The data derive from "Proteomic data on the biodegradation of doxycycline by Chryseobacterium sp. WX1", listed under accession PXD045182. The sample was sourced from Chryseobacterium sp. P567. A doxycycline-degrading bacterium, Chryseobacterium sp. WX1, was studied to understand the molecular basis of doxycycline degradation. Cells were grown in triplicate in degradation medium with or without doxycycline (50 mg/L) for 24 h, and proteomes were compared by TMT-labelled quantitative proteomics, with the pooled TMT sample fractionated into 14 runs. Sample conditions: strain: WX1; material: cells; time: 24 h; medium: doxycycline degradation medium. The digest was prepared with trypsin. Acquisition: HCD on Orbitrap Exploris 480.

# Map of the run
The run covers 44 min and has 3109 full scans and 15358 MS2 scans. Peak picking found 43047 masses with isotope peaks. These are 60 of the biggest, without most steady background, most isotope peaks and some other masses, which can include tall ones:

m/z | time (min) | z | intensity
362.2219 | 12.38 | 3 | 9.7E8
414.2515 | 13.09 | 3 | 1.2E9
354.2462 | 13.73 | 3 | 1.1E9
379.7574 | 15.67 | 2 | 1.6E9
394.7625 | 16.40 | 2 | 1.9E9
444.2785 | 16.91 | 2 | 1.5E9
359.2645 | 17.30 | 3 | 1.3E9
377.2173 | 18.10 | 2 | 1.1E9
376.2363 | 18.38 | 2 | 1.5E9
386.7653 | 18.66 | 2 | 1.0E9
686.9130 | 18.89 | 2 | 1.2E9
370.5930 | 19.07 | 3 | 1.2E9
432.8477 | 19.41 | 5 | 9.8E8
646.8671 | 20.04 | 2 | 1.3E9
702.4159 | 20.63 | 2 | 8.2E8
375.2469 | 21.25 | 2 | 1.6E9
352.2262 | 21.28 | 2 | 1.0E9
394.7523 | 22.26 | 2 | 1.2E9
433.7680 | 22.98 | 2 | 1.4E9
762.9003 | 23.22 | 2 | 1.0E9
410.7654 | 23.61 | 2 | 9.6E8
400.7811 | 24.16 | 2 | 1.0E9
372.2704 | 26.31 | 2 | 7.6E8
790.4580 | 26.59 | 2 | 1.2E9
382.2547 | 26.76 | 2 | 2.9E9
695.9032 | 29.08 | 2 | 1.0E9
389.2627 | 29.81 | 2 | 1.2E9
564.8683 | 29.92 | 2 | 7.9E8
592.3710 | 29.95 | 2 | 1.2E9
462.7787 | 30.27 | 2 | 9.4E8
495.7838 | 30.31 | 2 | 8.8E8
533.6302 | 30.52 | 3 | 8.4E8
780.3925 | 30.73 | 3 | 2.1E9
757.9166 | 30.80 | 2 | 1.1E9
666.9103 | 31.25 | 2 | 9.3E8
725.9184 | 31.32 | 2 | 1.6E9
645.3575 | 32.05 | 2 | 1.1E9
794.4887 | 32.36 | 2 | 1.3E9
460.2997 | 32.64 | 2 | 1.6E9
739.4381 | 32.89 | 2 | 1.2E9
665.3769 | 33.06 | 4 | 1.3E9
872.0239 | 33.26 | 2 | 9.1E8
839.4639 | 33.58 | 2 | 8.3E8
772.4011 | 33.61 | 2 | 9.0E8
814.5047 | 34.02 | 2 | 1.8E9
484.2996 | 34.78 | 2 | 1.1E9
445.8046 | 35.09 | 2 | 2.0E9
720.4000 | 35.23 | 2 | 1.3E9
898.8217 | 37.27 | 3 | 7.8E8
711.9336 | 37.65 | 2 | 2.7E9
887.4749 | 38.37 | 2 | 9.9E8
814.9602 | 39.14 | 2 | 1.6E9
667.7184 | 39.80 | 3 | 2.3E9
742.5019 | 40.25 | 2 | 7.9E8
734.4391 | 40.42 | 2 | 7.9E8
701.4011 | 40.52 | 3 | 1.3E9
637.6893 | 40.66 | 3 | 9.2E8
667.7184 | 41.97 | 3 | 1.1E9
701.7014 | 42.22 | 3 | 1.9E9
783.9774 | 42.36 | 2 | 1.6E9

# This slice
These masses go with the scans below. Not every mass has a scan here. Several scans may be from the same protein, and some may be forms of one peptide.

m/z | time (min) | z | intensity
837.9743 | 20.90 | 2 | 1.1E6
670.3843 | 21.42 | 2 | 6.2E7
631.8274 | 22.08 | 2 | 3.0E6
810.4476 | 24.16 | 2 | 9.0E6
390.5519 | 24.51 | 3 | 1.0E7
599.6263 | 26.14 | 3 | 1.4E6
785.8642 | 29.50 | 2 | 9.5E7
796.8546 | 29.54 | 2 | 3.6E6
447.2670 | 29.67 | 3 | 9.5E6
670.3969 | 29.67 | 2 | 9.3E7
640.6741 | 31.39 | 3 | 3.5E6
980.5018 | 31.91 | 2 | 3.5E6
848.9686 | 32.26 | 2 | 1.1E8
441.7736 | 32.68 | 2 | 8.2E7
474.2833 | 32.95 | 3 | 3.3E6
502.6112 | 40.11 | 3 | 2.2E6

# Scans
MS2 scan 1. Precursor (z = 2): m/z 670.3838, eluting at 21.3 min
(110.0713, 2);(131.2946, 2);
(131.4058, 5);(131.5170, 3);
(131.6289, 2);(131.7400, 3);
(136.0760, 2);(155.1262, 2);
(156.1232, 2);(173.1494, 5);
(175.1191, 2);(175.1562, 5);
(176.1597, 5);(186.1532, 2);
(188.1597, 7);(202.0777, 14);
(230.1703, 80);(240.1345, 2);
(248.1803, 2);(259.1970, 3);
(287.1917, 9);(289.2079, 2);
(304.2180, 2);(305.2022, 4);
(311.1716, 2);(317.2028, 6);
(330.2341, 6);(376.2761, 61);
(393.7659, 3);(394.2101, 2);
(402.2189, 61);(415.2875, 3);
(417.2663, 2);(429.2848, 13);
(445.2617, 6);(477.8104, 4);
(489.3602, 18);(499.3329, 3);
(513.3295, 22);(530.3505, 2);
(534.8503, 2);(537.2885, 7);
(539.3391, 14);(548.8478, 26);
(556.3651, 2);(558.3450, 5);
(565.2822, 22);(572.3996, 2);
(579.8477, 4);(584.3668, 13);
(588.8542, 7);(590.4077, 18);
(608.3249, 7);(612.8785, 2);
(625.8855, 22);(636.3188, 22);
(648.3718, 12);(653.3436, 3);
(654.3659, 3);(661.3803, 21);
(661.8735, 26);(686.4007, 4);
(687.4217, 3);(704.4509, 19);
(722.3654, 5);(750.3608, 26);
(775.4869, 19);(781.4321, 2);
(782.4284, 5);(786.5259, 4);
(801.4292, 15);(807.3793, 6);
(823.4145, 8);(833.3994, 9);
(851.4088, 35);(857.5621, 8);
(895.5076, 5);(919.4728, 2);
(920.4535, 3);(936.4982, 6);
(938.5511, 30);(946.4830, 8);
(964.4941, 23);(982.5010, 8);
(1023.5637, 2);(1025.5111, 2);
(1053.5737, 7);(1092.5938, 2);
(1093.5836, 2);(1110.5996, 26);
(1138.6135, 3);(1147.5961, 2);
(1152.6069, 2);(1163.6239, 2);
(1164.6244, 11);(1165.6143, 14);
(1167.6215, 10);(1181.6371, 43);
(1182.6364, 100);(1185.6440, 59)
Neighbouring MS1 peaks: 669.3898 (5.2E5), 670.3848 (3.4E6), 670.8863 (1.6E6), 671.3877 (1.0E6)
Match: [TMT6plex]-GDYANTIK[TMT6plex] - near certain, 99%
Peaks accounted for:
- 376.2761: y_1
- 489.3602: y_2
- 590.4077: y_3
- 704.4509: y_4
- 775.4869: y_5
- 938.5511: y_6
- 1053.5737: y_7
- 287.1917: b_1
- 402.2189: b_2
- 565.2822: b_3
- 636.3188: b_4
- 750.3608: b_5
- 851.4088: b_6
- 964.4941: b_7
- 572.3996: y_3-H2O
- 687.4217: y_4-NH3
- 833.3994: b_6-H2O
- 946.4830: b_7-H2O
- 259.1970: a_1
- 537.2885: a_3
- 608.3249: a_4
- 722.3654: a_5
- 823.4145: a_6
- 936.4982: a_7
- 661.3803: prec-H2O^2
- 661.8735: prec-NH3^2
- 136.0760: immonium Y
- 230.1703: tag ion

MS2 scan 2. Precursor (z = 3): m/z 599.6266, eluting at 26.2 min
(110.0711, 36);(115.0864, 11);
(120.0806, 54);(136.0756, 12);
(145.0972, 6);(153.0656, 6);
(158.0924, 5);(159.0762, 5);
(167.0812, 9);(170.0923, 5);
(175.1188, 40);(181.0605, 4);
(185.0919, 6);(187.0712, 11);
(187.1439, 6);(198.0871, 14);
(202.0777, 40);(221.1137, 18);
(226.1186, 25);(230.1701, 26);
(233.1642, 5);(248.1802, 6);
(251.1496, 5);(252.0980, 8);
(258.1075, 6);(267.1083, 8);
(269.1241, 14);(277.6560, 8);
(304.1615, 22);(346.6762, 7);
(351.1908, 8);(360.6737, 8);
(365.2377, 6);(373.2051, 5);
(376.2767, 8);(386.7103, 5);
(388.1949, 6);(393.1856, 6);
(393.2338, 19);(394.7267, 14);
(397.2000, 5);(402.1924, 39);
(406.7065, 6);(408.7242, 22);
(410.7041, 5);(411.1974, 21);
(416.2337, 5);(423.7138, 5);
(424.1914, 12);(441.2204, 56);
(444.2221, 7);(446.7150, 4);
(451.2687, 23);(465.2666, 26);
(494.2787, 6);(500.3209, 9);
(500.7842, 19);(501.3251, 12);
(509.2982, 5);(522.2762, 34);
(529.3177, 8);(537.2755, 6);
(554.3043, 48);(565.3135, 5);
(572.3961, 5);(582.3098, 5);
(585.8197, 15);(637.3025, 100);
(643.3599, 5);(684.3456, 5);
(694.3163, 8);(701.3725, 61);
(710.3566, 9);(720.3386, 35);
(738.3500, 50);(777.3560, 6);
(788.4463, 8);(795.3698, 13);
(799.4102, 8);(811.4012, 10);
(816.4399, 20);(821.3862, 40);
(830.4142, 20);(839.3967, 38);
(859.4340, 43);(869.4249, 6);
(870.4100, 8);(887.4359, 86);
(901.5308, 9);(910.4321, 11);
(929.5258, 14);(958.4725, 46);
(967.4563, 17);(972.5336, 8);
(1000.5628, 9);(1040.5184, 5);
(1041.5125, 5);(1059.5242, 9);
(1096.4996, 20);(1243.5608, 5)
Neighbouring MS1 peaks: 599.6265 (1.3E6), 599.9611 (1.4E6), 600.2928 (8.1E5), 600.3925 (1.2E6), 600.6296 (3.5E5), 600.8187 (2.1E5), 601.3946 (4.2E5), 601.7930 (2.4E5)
Match: [TMT6plex]-YEDTTAGEFLHER - near certain, 99%
Peaks accounted for:
- 175.1188: y_1
- 304.1615: y_2
- 441.2204: y_3
- 221.1137: y_3^2
- 554.3043: y_4
- 277.6560: y_4^2
- 701.3725: y_5
- 351.1908: y_5^2
- 830.4142: y_6
- 887.4359: y_7
- 444.2221: y_7^2
- 958.4725: y_8
- 1059.5242: y_9
- 393.2338: b_1
- 522.2762: b_2
- 637.3025: b_3
- 738.3500: b_4
- 839.3967: b_5
- 910.4321: b_6
- 967.4563: b_7
- 1096.4996: b_8
- 1243.5608: b_9
- 158.0924: y_1-NH3
- 424.1914: y_3-NH3
- 537.2755: y_4-NH3
- 684.3456: y_5-NH3
- 406.7065: y_6-H2O^2
- 869.4249: y_7-H2O
- 870.4100: y_7-NH3
- 1041.5125: y_9-H2O
- 694.3163: y_12-NH3^2
- 720.3386: b_4-H2O
- 821.3862: b_5-H2O
- 365.2377: a_1
- 494.2787: a_2
- 710.3566: a_4
- 811.4012: a_5
- 159.0762: internal-GE-CO
- 187.0712: internal-GE
- 251.1496: internal-LH
- 258.1075: internal-AGE
- 267.1083: internal-HE
- 110.0711: immonium H
- 120.0806: immonium F
- 136.0756: immonium Y
- 230.1701: tag ion

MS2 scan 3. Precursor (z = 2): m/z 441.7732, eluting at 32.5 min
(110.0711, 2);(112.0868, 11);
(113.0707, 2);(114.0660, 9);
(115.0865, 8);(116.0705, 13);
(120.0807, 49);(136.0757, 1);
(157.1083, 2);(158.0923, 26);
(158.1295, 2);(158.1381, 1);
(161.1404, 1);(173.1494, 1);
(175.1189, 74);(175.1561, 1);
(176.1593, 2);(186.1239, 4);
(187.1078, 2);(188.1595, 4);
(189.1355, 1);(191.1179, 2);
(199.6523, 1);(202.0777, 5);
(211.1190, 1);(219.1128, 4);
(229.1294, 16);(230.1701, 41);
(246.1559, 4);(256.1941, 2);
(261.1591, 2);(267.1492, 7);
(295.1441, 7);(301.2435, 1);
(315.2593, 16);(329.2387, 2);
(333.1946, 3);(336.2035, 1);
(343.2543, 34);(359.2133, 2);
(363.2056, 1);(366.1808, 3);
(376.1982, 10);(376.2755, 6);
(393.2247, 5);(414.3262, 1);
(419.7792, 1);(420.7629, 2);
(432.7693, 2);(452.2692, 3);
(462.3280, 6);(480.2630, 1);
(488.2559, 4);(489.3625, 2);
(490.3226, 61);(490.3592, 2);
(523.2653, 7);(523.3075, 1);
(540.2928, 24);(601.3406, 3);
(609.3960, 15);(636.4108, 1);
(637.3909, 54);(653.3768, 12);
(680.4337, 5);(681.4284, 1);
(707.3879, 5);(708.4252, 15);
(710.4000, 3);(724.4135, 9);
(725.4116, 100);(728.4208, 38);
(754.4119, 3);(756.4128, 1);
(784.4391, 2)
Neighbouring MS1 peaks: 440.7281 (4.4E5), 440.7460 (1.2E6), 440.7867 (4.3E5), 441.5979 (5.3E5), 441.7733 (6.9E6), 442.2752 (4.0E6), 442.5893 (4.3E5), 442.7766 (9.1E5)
Match: no reliable match

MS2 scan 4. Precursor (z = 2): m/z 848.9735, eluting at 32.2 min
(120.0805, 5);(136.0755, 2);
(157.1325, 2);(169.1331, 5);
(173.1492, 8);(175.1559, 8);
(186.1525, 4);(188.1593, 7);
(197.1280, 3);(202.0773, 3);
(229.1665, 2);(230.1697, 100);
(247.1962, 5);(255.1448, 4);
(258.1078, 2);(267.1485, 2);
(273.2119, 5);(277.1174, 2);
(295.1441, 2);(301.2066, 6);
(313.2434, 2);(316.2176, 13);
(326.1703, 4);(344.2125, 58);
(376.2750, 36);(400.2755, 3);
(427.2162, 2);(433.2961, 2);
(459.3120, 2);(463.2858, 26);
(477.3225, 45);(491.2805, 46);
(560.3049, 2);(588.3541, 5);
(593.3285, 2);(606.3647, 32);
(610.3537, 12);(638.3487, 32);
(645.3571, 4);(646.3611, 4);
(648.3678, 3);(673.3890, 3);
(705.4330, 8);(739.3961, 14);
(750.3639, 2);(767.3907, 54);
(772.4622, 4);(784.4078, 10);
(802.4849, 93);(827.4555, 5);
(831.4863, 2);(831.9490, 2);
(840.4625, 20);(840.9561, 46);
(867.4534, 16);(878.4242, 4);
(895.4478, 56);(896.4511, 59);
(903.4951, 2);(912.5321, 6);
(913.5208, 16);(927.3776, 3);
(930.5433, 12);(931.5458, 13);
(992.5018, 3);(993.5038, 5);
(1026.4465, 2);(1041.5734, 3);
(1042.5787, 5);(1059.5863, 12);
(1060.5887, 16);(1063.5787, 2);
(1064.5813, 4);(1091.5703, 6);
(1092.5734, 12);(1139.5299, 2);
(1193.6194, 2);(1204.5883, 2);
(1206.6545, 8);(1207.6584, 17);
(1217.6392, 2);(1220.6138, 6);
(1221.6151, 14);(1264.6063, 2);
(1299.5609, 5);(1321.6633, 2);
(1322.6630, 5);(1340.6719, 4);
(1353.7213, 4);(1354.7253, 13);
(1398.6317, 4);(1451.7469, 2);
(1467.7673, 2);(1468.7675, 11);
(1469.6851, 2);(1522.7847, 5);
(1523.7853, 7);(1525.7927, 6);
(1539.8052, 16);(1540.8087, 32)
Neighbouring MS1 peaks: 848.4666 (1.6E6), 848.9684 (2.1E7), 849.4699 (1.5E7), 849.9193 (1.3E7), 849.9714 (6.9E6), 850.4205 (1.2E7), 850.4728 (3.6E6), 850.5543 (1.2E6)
Match: [TMT6plex]-NFFEQPVETK[TMT6plex] - very likely, 90%
Peaks accounted for:
- 376.2750: y_1
- 477.3225: y_2
- 606.3647: y_3
- 705.4330: y_4
- 802.4849: y_5
- 930.5433: y_6
- 1059.5863: y_7
- 1206.6545: y_8
- 1353.7213: y_9
- 344.2125: b_1
- 491.2805: b_2
- 638.3487: b_3
- 767.3907: b_4
- 895.4478: b_5
- 992.5018: b_6
- 1091.5703: b_7
- 1220.6138: b_8
- 1321.6633: b_9
- 459.3120: y_2-H2O
- 588.3541: y_3-H2O
- 912.5321: y_6-H2O
- 913.5208: y_6-NH3
- 1041.5734: y_7-H2O
- 750.3639: b_4-NH3
- 878.4242: b_5-NH3
- 316.2176: a_1
- 463.2858: a_2
- 610.3537: a_3
- 739.3961: a_4
- 867.4534: a_5
- 1063.5787: a_7
- 169.1331: internal-PV-CO
- 197.1280: internal-PV
- 258.1078: internal-EQ
- 267.1485: internal-FF-CO
- 277.1174: internal-FE
- 295.1441: internal-FF
- 326.1703: internal-PVE
- 427.2162: internal-PVET
- 120.0805: immonium F
- 230.1697: tag ion
- 896.4511: b_5 iso1
- 931.5458: y_6 iso1

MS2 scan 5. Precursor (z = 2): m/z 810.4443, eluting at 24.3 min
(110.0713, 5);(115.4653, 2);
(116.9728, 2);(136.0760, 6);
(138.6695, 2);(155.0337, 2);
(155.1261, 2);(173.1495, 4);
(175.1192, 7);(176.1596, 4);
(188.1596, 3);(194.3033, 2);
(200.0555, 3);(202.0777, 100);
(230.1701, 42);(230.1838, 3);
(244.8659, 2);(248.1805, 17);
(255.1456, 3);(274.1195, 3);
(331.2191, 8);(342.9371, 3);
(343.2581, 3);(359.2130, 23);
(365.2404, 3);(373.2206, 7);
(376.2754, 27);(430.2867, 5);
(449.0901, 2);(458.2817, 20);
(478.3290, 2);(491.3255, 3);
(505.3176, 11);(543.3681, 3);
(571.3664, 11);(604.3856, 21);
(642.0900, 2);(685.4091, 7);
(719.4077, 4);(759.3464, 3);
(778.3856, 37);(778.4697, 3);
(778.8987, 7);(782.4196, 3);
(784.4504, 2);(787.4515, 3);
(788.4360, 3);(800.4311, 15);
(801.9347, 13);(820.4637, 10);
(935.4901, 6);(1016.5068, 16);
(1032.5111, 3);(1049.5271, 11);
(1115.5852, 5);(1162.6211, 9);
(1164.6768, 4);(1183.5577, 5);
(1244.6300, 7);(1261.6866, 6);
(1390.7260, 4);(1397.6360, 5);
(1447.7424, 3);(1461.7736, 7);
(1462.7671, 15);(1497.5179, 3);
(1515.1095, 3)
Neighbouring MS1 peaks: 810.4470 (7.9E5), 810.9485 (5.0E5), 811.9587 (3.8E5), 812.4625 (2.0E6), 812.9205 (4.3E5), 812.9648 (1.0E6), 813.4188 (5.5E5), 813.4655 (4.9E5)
Match: [TMT6plex]-EVINDTDVEK[TMT6plex] - near certain, 98%
Peaks accounted for:
- 376.2754: y_1
- 505.3176: y_2
- 604.3856: y_3
- 719.4077: y_4
- 820.4637: y_5
- 935.4901: y_6
- 1049.5271: y_7
- 1162.6211: y_8
- 1261.6866: y_9
- 359.2130: b_1
- 458.2817: b_2
- 571.3664: b_3
- 685.4091: b_4
- 800.4311: b_5
- 1016.5068: b_7
- 1115.5852: b_8
- 1244.6300: b_9
- 1032.5111: y_7-NH3
- 782.4196: b_5-H2O
- 331.2191: a_1
- 430.2867: a_2
- 543.3681: a_3
- 801.9347: prec-NH3^2
- 230.1701: tag ion

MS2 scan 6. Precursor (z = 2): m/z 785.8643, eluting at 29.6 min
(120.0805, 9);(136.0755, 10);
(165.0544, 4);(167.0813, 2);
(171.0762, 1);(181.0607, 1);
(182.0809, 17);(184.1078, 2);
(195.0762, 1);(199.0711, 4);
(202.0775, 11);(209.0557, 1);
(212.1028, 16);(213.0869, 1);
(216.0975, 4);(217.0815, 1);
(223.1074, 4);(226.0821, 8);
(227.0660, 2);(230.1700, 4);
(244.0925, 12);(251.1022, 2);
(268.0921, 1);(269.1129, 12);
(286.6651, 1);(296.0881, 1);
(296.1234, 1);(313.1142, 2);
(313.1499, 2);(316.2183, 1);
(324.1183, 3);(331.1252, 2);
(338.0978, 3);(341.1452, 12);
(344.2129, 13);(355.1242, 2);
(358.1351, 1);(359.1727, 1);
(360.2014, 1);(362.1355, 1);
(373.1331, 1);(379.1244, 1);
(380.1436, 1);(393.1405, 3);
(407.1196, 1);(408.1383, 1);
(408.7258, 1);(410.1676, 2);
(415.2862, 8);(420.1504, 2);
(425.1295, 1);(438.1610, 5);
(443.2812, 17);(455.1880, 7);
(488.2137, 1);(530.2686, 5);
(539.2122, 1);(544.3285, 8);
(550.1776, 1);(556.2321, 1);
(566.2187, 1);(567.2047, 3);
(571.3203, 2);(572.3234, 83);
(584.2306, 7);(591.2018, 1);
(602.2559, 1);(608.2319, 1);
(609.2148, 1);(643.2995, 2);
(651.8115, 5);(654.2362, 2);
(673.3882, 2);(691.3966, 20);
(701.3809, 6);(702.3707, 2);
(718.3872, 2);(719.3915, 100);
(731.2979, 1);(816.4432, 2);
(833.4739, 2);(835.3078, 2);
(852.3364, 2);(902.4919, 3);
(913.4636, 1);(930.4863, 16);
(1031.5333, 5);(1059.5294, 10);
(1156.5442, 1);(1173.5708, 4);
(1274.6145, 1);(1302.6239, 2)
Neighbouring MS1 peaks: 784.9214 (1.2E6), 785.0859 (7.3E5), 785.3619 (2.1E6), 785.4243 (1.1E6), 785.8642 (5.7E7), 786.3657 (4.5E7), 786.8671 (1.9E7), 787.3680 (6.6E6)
Match: [TMT6plex]-NVEFPNENESY - near certain, 99%
Peaks accounted for:
- 182.0809: y_1
- 269.1129: y_2
- 852.3364: y_7
- 344.2129: b_1
- 443.2812: b_2
- 572.3234: b_3
- 719.3915: b_4
- 816.4432: b_5
- 930.4863: b_6
- 1059.5294: b_7
- 1173.5708: b_8
- 1302.6239: b_9
- 251.1022: y_2-H2O
- 380.1436: y_3-H2O
- 835.3078: y_7-NH3
- 701.3809: b_4-H2O
- 702.3707: b_4-NH3
- 913.4636: b_6-NH3
- 1156.5442: b_8-NH3
- 316.2183: a_1
- 415.2862: a_2
- 544.3285: a_3
- 691.3966: a_4
- 902.4919: a_6
- 1031.5333: a_7
- 1274.6145: a_9
- 184.1078: internal-PN-CO
- 199.0711: internal-ES-H2O
- 212.1028: internal-PN
- 216.0975: internal-NE-CO
- 217.0815: internal-ES
- 226.0821: internal-NE-H2O
- 244.0925: internal-NE
- 313.1142: internal-NES-H2O
- 331.1252: internal-NES
- 341.1452: internal-PNE
- 355.1242: internal-ENE-H2O
- 358.1351: internal-NEN
- 359.1727: internal-FPN
- 373.1331: internal-ENE
- 455.1880: internal-PNEN
- 488.2137: internal-EFPN
- 584.2306: internal-PNENE
- 120.0805: immonium F
- 136.0755: immonium Y
- 230.1700: tag ion

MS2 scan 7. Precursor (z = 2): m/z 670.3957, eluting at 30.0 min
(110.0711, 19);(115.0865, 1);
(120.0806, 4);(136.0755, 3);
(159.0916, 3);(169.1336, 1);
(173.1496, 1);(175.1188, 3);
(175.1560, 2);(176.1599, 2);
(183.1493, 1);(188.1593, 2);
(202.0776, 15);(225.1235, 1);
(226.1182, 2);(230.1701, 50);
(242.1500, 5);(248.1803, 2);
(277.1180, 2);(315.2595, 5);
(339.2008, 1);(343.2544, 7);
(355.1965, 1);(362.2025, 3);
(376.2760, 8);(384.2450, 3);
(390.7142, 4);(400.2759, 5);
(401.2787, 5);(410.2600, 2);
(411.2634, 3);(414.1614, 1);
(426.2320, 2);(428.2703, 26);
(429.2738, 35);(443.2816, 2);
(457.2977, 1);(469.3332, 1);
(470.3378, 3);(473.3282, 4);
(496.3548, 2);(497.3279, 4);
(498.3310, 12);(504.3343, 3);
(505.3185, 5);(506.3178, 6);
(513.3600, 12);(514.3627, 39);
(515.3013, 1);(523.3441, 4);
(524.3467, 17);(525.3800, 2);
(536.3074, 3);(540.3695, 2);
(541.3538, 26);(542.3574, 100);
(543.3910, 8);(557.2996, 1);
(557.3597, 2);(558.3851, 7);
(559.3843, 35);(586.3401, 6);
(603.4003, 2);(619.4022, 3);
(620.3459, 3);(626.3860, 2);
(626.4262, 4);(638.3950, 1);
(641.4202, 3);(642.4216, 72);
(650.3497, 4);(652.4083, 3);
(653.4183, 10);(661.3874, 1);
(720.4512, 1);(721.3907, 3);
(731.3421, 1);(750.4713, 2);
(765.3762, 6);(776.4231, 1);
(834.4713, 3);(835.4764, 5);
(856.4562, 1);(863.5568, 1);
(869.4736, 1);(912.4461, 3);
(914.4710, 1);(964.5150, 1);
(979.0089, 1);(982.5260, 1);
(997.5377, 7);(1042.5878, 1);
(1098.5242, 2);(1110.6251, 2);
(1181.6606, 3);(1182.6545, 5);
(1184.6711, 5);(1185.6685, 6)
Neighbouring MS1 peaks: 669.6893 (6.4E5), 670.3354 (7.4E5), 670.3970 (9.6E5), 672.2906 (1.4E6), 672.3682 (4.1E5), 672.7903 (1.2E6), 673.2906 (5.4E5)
Match: [TMT6plex]-IYLTDEK[TMT6plex] - very likely, 85%
Peaks accounted for:
- 376.2760: y_1
- 505.3185: y_2
- 620.3459: y_3
- 721.3907: y_4
- 834.4713: y_5
- 997.5377: y_6
- 343.2544: b_1
- 506.3178: b_2
- 619.4022: b_3
- 720.4512: b_4
- 835.4764: b_5
- 964.5150: b_6
- 315.2595: a_1
- 661.3874: prec-H2O^2
- 136.0755: immonium Y
- 230.1701: tag ion

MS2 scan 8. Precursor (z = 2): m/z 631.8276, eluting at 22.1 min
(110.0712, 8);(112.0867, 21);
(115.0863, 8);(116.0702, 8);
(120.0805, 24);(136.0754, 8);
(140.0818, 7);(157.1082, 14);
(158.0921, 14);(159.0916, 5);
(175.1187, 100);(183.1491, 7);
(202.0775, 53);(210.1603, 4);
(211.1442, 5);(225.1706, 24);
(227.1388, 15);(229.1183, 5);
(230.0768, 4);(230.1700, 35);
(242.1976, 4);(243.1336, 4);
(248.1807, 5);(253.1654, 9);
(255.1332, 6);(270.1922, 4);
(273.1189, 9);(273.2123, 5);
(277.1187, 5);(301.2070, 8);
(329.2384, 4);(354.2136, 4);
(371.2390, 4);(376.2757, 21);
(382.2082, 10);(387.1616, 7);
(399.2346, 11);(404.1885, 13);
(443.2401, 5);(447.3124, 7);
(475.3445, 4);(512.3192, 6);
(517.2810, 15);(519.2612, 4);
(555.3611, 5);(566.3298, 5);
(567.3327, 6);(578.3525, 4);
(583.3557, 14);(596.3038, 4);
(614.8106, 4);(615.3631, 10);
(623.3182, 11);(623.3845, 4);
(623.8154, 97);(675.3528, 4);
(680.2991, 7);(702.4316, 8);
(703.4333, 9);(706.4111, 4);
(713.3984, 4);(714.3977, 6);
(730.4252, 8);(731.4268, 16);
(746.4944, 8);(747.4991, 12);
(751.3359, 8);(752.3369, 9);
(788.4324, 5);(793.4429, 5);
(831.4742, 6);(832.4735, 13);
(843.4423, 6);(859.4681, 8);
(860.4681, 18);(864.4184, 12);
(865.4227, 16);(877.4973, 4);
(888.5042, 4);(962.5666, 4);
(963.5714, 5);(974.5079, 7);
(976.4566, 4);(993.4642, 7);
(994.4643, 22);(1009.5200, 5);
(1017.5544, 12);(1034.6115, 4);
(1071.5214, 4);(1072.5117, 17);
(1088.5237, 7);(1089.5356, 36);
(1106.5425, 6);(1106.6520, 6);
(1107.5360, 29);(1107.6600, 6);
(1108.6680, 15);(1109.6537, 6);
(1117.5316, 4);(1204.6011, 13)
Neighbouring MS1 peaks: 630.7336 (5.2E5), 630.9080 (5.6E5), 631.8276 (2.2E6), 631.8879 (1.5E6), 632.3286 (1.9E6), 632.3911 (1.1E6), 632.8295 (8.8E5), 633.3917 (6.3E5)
Match: RLELAFENDR - near certain, 99%
Peaks accounted for:
- 175.1187: y_1
- 404.1885: y_3
- 680.2991: y_5
- 751.3359: y_6
- 864.4184: y_7
- 993.4642: y_8
- 1106.5425: y_9
- 270.1922: b_2
- 399.2346: b_3
- 512.3192: b_4
- 583.3557: b_5
- 730.4252: b_6
- 859.4681: b_7
- 157.1082: y_1-H2O
- 158.0921: y_1-NH3
- 273.1189: y_2-NH3
- 387.1616: y_3-NH3
- 253.1654: b_2-NH3
- 382.2082: b_3-NH3
- 566.3298: b_5-NH3
- 713.3984: b_6-NH3
- 242.1976: a_2
- 371.2390: a_3
- 555.3611: a_5
- 702.4316: a_6
- 831.4742: a_7
- 623.3182: prec-NH3^2
- 112.0867: immonium R-NH3
- 120.0805: immonium F

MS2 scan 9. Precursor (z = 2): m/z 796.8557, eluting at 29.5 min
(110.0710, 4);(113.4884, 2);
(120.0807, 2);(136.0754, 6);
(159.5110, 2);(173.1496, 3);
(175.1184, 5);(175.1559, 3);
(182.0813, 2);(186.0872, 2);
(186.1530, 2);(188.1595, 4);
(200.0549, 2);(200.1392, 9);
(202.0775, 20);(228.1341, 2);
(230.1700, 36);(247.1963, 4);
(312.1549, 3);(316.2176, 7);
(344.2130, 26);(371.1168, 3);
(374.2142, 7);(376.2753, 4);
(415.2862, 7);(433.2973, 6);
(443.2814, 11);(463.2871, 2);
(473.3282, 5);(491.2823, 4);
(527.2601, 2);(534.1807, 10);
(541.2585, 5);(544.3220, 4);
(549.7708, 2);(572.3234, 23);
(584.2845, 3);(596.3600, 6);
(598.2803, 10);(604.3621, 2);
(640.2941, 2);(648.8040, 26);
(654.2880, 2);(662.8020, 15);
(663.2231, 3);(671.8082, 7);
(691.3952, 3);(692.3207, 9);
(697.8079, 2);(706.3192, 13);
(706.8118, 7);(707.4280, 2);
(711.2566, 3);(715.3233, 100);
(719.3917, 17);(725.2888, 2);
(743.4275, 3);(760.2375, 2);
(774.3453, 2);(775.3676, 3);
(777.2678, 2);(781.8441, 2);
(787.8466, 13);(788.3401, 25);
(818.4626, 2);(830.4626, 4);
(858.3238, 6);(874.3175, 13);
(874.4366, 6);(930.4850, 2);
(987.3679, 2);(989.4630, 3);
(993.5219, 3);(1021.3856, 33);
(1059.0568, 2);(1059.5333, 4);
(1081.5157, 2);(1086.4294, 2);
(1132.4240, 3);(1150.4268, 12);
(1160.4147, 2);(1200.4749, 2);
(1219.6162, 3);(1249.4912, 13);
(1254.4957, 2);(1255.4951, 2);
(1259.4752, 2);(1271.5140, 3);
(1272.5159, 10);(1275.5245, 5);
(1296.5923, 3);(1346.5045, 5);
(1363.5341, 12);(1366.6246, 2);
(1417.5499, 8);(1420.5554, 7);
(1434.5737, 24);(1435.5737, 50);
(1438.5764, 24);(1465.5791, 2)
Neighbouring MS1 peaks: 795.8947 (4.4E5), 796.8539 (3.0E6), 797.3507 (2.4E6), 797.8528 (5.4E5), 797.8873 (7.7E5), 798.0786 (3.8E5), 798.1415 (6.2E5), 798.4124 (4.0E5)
Relative to scan 6, this peptide measures about 21.98 Da heavier. Shared peaks include scan 6's b_1, b_2, b_3, b_4, b_6, b_7 and y_1. Moved by the same mass: scan 6's y_7 to 874.3175.
Match: [TMT6plex]-NVEFPNENESY with a sodium ion in place of a proton (+21.982 Da); the site is not settled - very likely, 90%
Peaks accounted for:
- 182.0813: y_1
- 534.1807: y_4
- 663.2231: y_5
- 777.2678: y_6
- 874.3175: y_7
- 1021.3856: y_8
- 1150.4268: y_9
- 1249.4912: y_10
- 344.2130: b_1
- 443.2814: b_2
- 572.3234: b_3
- 719.3917: b_4
- 930.4850: b_6
- 1059.5333: b_7
- 760.2375: y_6-NH3
- 1132.4240: y_9-H2O
- 316.2176: a_1
- 415.2862: a_2
- 691.3952: a_4
- 787.8466: prec-H2O^2
- 788.3401: prec-NH3^2
- 120.0807: immonium F
- 136.0754: immonium Y
- 230.1700: tag ion

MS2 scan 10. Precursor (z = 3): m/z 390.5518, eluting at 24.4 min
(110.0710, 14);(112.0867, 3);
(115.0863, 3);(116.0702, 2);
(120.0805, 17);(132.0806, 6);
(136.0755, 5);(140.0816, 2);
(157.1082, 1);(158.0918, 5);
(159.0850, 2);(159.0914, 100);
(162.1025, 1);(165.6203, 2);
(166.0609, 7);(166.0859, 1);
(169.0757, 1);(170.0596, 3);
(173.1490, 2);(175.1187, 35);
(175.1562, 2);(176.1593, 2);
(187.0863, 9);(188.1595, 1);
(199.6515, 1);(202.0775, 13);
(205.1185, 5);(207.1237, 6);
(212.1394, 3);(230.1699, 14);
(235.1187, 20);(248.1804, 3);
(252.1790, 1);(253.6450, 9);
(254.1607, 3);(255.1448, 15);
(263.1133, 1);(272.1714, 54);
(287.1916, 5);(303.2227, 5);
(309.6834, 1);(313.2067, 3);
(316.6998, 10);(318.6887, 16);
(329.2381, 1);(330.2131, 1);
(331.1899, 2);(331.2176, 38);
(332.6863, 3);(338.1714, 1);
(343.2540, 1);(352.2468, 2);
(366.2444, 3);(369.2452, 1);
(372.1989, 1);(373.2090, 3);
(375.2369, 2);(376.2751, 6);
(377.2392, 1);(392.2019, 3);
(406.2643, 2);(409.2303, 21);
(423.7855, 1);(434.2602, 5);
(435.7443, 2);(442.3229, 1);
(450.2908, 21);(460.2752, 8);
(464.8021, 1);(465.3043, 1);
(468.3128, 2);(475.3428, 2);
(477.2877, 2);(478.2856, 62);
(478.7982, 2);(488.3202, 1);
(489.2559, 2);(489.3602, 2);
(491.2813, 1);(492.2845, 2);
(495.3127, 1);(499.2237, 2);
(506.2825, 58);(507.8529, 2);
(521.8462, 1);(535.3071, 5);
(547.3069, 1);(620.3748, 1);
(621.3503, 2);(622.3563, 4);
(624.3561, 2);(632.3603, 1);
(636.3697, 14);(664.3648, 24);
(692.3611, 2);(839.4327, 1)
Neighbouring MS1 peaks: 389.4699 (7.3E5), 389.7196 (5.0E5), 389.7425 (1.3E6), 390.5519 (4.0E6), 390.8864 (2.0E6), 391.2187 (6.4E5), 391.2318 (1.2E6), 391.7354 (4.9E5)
Match: [TMT6plex]-TFWPHPR - near certain, 99%
Peaks accounted for:
- 175.1187: y_1
- 272.1714: y_2
- 409.2303: y_3
- 205.1185: y_3^2
- 506.2825: y_4
- 253.6450: y_4^2
- 692.3611: y_5
- 839.4327: y_6
- 331.2176: b_1
- 478.2856: b_2
- 664.3648: b_3
- 157.1082: y_1-H2O
- 158.0918: y_1-NH3
- 254.1607: y_2-H2O
- 255.1448: y_2-NH3
- 392.2019: y_3-NH3
- 489.2559: y_4-NH3
- 338.1714: y_5-NH3^2
- 460.2752: b_2-H2O
- 303.2227: a_1
- 450.2908: a_2
- 636.3697: a_3
- 207.1237: internal-PH-CO
- 235.1187: internal-PH
- 110.0710: immonium H
- 112.0867: immonium R-NH3
- 120.0805: immonium F
- 159.0914: immonium W
- 230.1699: tag ion

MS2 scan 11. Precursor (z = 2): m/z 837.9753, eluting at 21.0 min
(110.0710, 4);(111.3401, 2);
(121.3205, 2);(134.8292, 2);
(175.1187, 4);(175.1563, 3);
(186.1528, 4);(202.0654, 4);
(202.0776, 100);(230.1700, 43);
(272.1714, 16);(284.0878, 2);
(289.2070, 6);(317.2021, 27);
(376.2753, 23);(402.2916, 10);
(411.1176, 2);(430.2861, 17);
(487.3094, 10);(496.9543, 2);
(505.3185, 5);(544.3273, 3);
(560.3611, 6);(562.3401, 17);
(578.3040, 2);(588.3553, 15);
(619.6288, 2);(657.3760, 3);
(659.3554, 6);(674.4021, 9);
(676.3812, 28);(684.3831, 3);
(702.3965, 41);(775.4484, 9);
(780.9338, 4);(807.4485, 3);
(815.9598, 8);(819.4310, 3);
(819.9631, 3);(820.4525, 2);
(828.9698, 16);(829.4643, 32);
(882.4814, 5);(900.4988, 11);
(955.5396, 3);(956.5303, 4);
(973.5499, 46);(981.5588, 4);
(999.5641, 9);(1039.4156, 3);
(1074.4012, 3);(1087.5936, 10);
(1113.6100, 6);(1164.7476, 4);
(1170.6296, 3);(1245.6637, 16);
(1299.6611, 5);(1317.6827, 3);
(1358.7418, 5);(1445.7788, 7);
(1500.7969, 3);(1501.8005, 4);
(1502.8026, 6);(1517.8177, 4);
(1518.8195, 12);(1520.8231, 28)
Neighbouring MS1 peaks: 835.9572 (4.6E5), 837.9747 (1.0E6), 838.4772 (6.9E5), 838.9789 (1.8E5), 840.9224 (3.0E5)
Match: [TMT6plex]-SIGTNPTVNGEK[TMT6plex] - near certain, 99%
Peaks accounted for:
- 376.2753: y_1
- 505.3185: y_2
- 562.3401: y_3
- 676.3812: y_4
- 775.4484: y_5
- 973.5499: y_7
- 1087.5936: y_8
- 1245.6637: y_10
- 1358.7418: y_11
- 317.2021: b_1
- 430.2861: b_2
- 487.3094: b_3
- 588.3553: b_4
- 702.3965: b_5
- 900.4988: b_7
- 999.5641: b_8
- 1113.6100: b_9
- 1170.6296: b_10
- 544.3273: y_3-H2O
- 659.3554: y_4-NH3
- 955.5396: y_7-H2O
- 956.5303: y_7-NH3
- 684.3831: b_5-H2O
- 882.4814: b_7-H2O
- 981.5588: b_8-H2O
- 289.2070: a_1
- 402.2916: a_2
- 560.3611: a_4
- 674.4021: a_5
- 828.9698: prec-H2O^2
- 829.4643: prec-NH3^2
- 230.1700: tag ion

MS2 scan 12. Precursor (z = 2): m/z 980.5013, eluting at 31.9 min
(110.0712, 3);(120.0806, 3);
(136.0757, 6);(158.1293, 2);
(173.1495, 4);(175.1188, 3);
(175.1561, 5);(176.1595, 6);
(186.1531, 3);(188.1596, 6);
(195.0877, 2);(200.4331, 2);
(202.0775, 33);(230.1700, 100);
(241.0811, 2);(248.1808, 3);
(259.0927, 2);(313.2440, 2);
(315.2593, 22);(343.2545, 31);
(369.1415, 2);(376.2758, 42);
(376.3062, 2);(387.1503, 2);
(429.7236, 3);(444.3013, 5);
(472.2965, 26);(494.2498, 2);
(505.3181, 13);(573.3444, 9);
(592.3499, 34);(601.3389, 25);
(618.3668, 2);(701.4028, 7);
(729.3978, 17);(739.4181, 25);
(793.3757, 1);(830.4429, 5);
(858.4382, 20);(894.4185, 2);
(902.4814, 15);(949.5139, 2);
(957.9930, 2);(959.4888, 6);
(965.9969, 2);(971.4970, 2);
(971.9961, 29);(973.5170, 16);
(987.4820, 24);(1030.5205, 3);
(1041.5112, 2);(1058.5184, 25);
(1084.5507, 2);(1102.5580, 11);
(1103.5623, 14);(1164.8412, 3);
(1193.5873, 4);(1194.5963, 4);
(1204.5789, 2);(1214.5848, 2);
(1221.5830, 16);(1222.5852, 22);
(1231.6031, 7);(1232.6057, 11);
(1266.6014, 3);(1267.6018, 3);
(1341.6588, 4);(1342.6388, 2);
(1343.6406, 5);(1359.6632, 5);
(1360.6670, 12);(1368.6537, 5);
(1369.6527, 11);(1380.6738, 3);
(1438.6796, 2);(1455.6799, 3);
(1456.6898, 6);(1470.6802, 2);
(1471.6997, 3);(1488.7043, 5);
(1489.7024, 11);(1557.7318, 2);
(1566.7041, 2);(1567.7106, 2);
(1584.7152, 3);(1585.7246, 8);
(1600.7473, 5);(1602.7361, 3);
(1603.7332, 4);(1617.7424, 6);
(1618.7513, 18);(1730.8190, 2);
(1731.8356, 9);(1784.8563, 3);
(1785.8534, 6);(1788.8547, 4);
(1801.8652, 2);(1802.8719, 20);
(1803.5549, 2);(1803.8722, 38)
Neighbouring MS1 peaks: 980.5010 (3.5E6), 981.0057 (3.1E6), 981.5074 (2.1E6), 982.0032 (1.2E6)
Match: [TMT6plex]-IEEQEEAYFSEK[TMT6plex] - near certain, 99%
Peaks accounted for:
- 376.2758: y_1
- 505.3181: y_2
- 592.3499: y_3
- 739.4181: y_4
- 902.4814: y_5
- 973.5170: y_6
- 1102.5580: y_7
- 1231.6031: y_8
- 1359.6632: y_9
- 1488.7043: y_10
- 1617.7424: y_11
- 343.2545: b_1
- 472.2965: b_2
- 601.3389: b_3
- 729.3978: b_4
- 858.4382: b_5
- 987.4820: b_6
- 1058.5184: b_7
- 1221.5830: b_8
- 1368.6537: b_9
- 1455.6799: b_10
- 1584.7152: b_11
- 1084.5507: y_7-H2O
- 1214.5848: y_8-NH3
- 1341.6588: y_9-H2O
- 1342.6388: y_9-NH3
- 1566.7041: b_11-H2O
- 1567.7106: b_11-NH3
- 315.2593: a_1
- 444.3013: a_2
- 573.3444: a_3
- 701.4028: a_4
- 830.4429: a_5
- 959.4888: a_6
- 1030.5205: a_7
- 1193.5873: a_8
- 971.4970: prec-H2O^2
- 971.9961: prec-NH3^2
- 241.0811: internal-EE-H2O
- 259.0927: internal-EE
- 369.1415: internal-EEQ-H2O
- 387.1503: internal-EEQ
- 120.0806: immonium F
- 136.0757: immonium Y
- 230.1700: tag ion
- 1103.5623: y_7 iso1
- 1194.5963: a_8 iso1
- 1222.5852: b_8 iso1
- 1232.6057: y_8 iso1

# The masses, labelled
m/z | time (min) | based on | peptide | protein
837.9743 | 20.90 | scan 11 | [TMT6plex]-SIGTNPTVNGEK[TMT6plex] | Riboflavin biosynthesis protein (A0A411DMY9)
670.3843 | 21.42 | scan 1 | [TMT6plex]-GDYANTIK[TMT6plex] | RagB/SusD family nutrient uptake outer membrane protein (A0AAD1DV30)
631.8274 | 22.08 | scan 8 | RLELAFENDR | RagB/SusD family nutrient uptake outer membrane protein (A0AAD1DV30)
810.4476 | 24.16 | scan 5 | [TMT6plex]-EVINDTDVEK[TMT6plex] | PspC domain-containing protein (A0AAD0YTD3)
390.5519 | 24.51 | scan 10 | [TMT6plex]-TFWPHPR | Riboflavin biosynthesis protein (A0A411DMY9)
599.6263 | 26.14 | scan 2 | [TMT6plex]-YEDTTAGEFLHER | Isopenicillin N synthase family oxygenase (A0A411DPB5)
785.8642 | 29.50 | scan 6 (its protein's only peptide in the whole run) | [TMT6plex]-NVEFPNENESY | panB (rests on one peptide)
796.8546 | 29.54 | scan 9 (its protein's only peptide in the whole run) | [TMT6plex]-NVEFPNENESY + a sodium ion in place of a proton (+21.982 Da) (site open) | panB (rests on one peptide)
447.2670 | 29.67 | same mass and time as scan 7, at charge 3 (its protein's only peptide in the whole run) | [TMT6plex]-IYLTDEK[TMT6plex] | Uncharacterized protein (A0A411DNI2) (rests on one peptide)
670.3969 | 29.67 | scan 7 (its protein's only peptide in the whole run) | [TMT6plex]-IYLTDEK[TMT6plex] | Uncharacterized protein (A0A411DNI2) (rests on one peptide)
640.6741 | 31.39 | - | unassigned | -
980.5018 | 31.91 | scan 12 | [TMT6plex]-IEEQEEAYFSEK[TMT6plex] | PspC domain-containing protein (A0AAD0YTD3)
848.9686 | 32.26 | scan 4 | [TMT6plex]-NFFEQPVETK[TMT6plex] | Isopenicillin N synthase family oxygenase (A0A411DPB5)
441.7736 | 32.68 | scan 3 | unassigned | -
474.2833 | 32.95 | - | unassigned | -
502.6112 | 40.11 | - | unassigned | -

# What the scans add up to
- Scans 1 and 8: 2 peptides of RagB/SusD family nutrient uptake outer membrane protein (EG352_09535, A0AAD1DV30, Chryseobacterium indologenes). These scans cover residues 239-246 and 419-428 of its 488 residues.
- Scans 2 and 4: 2 peptides of Isopenicillin N synthase family oxygenase (EU348_13825, A0A411DPB5, Chryseobacterium indologenes). These scans cover residues 58-67 and 295-307 of its 316 residues.
- Scans 5 and 12: 2 peptides of PspC domain-containing protein (EG352_09200, A0AAD0YTD3, Chryseobacterium indologenes). These scans cover residues 63-72 and 83-94 of its 574 residues.
- Scans 10 and 11: 2 peptides of Riboflavin biosynthesis protein (EU348_11325, A0A411DMY9, Chryseobacterium indologenes). These scans cover residues 52-58 and 240-251 of its 306 residues.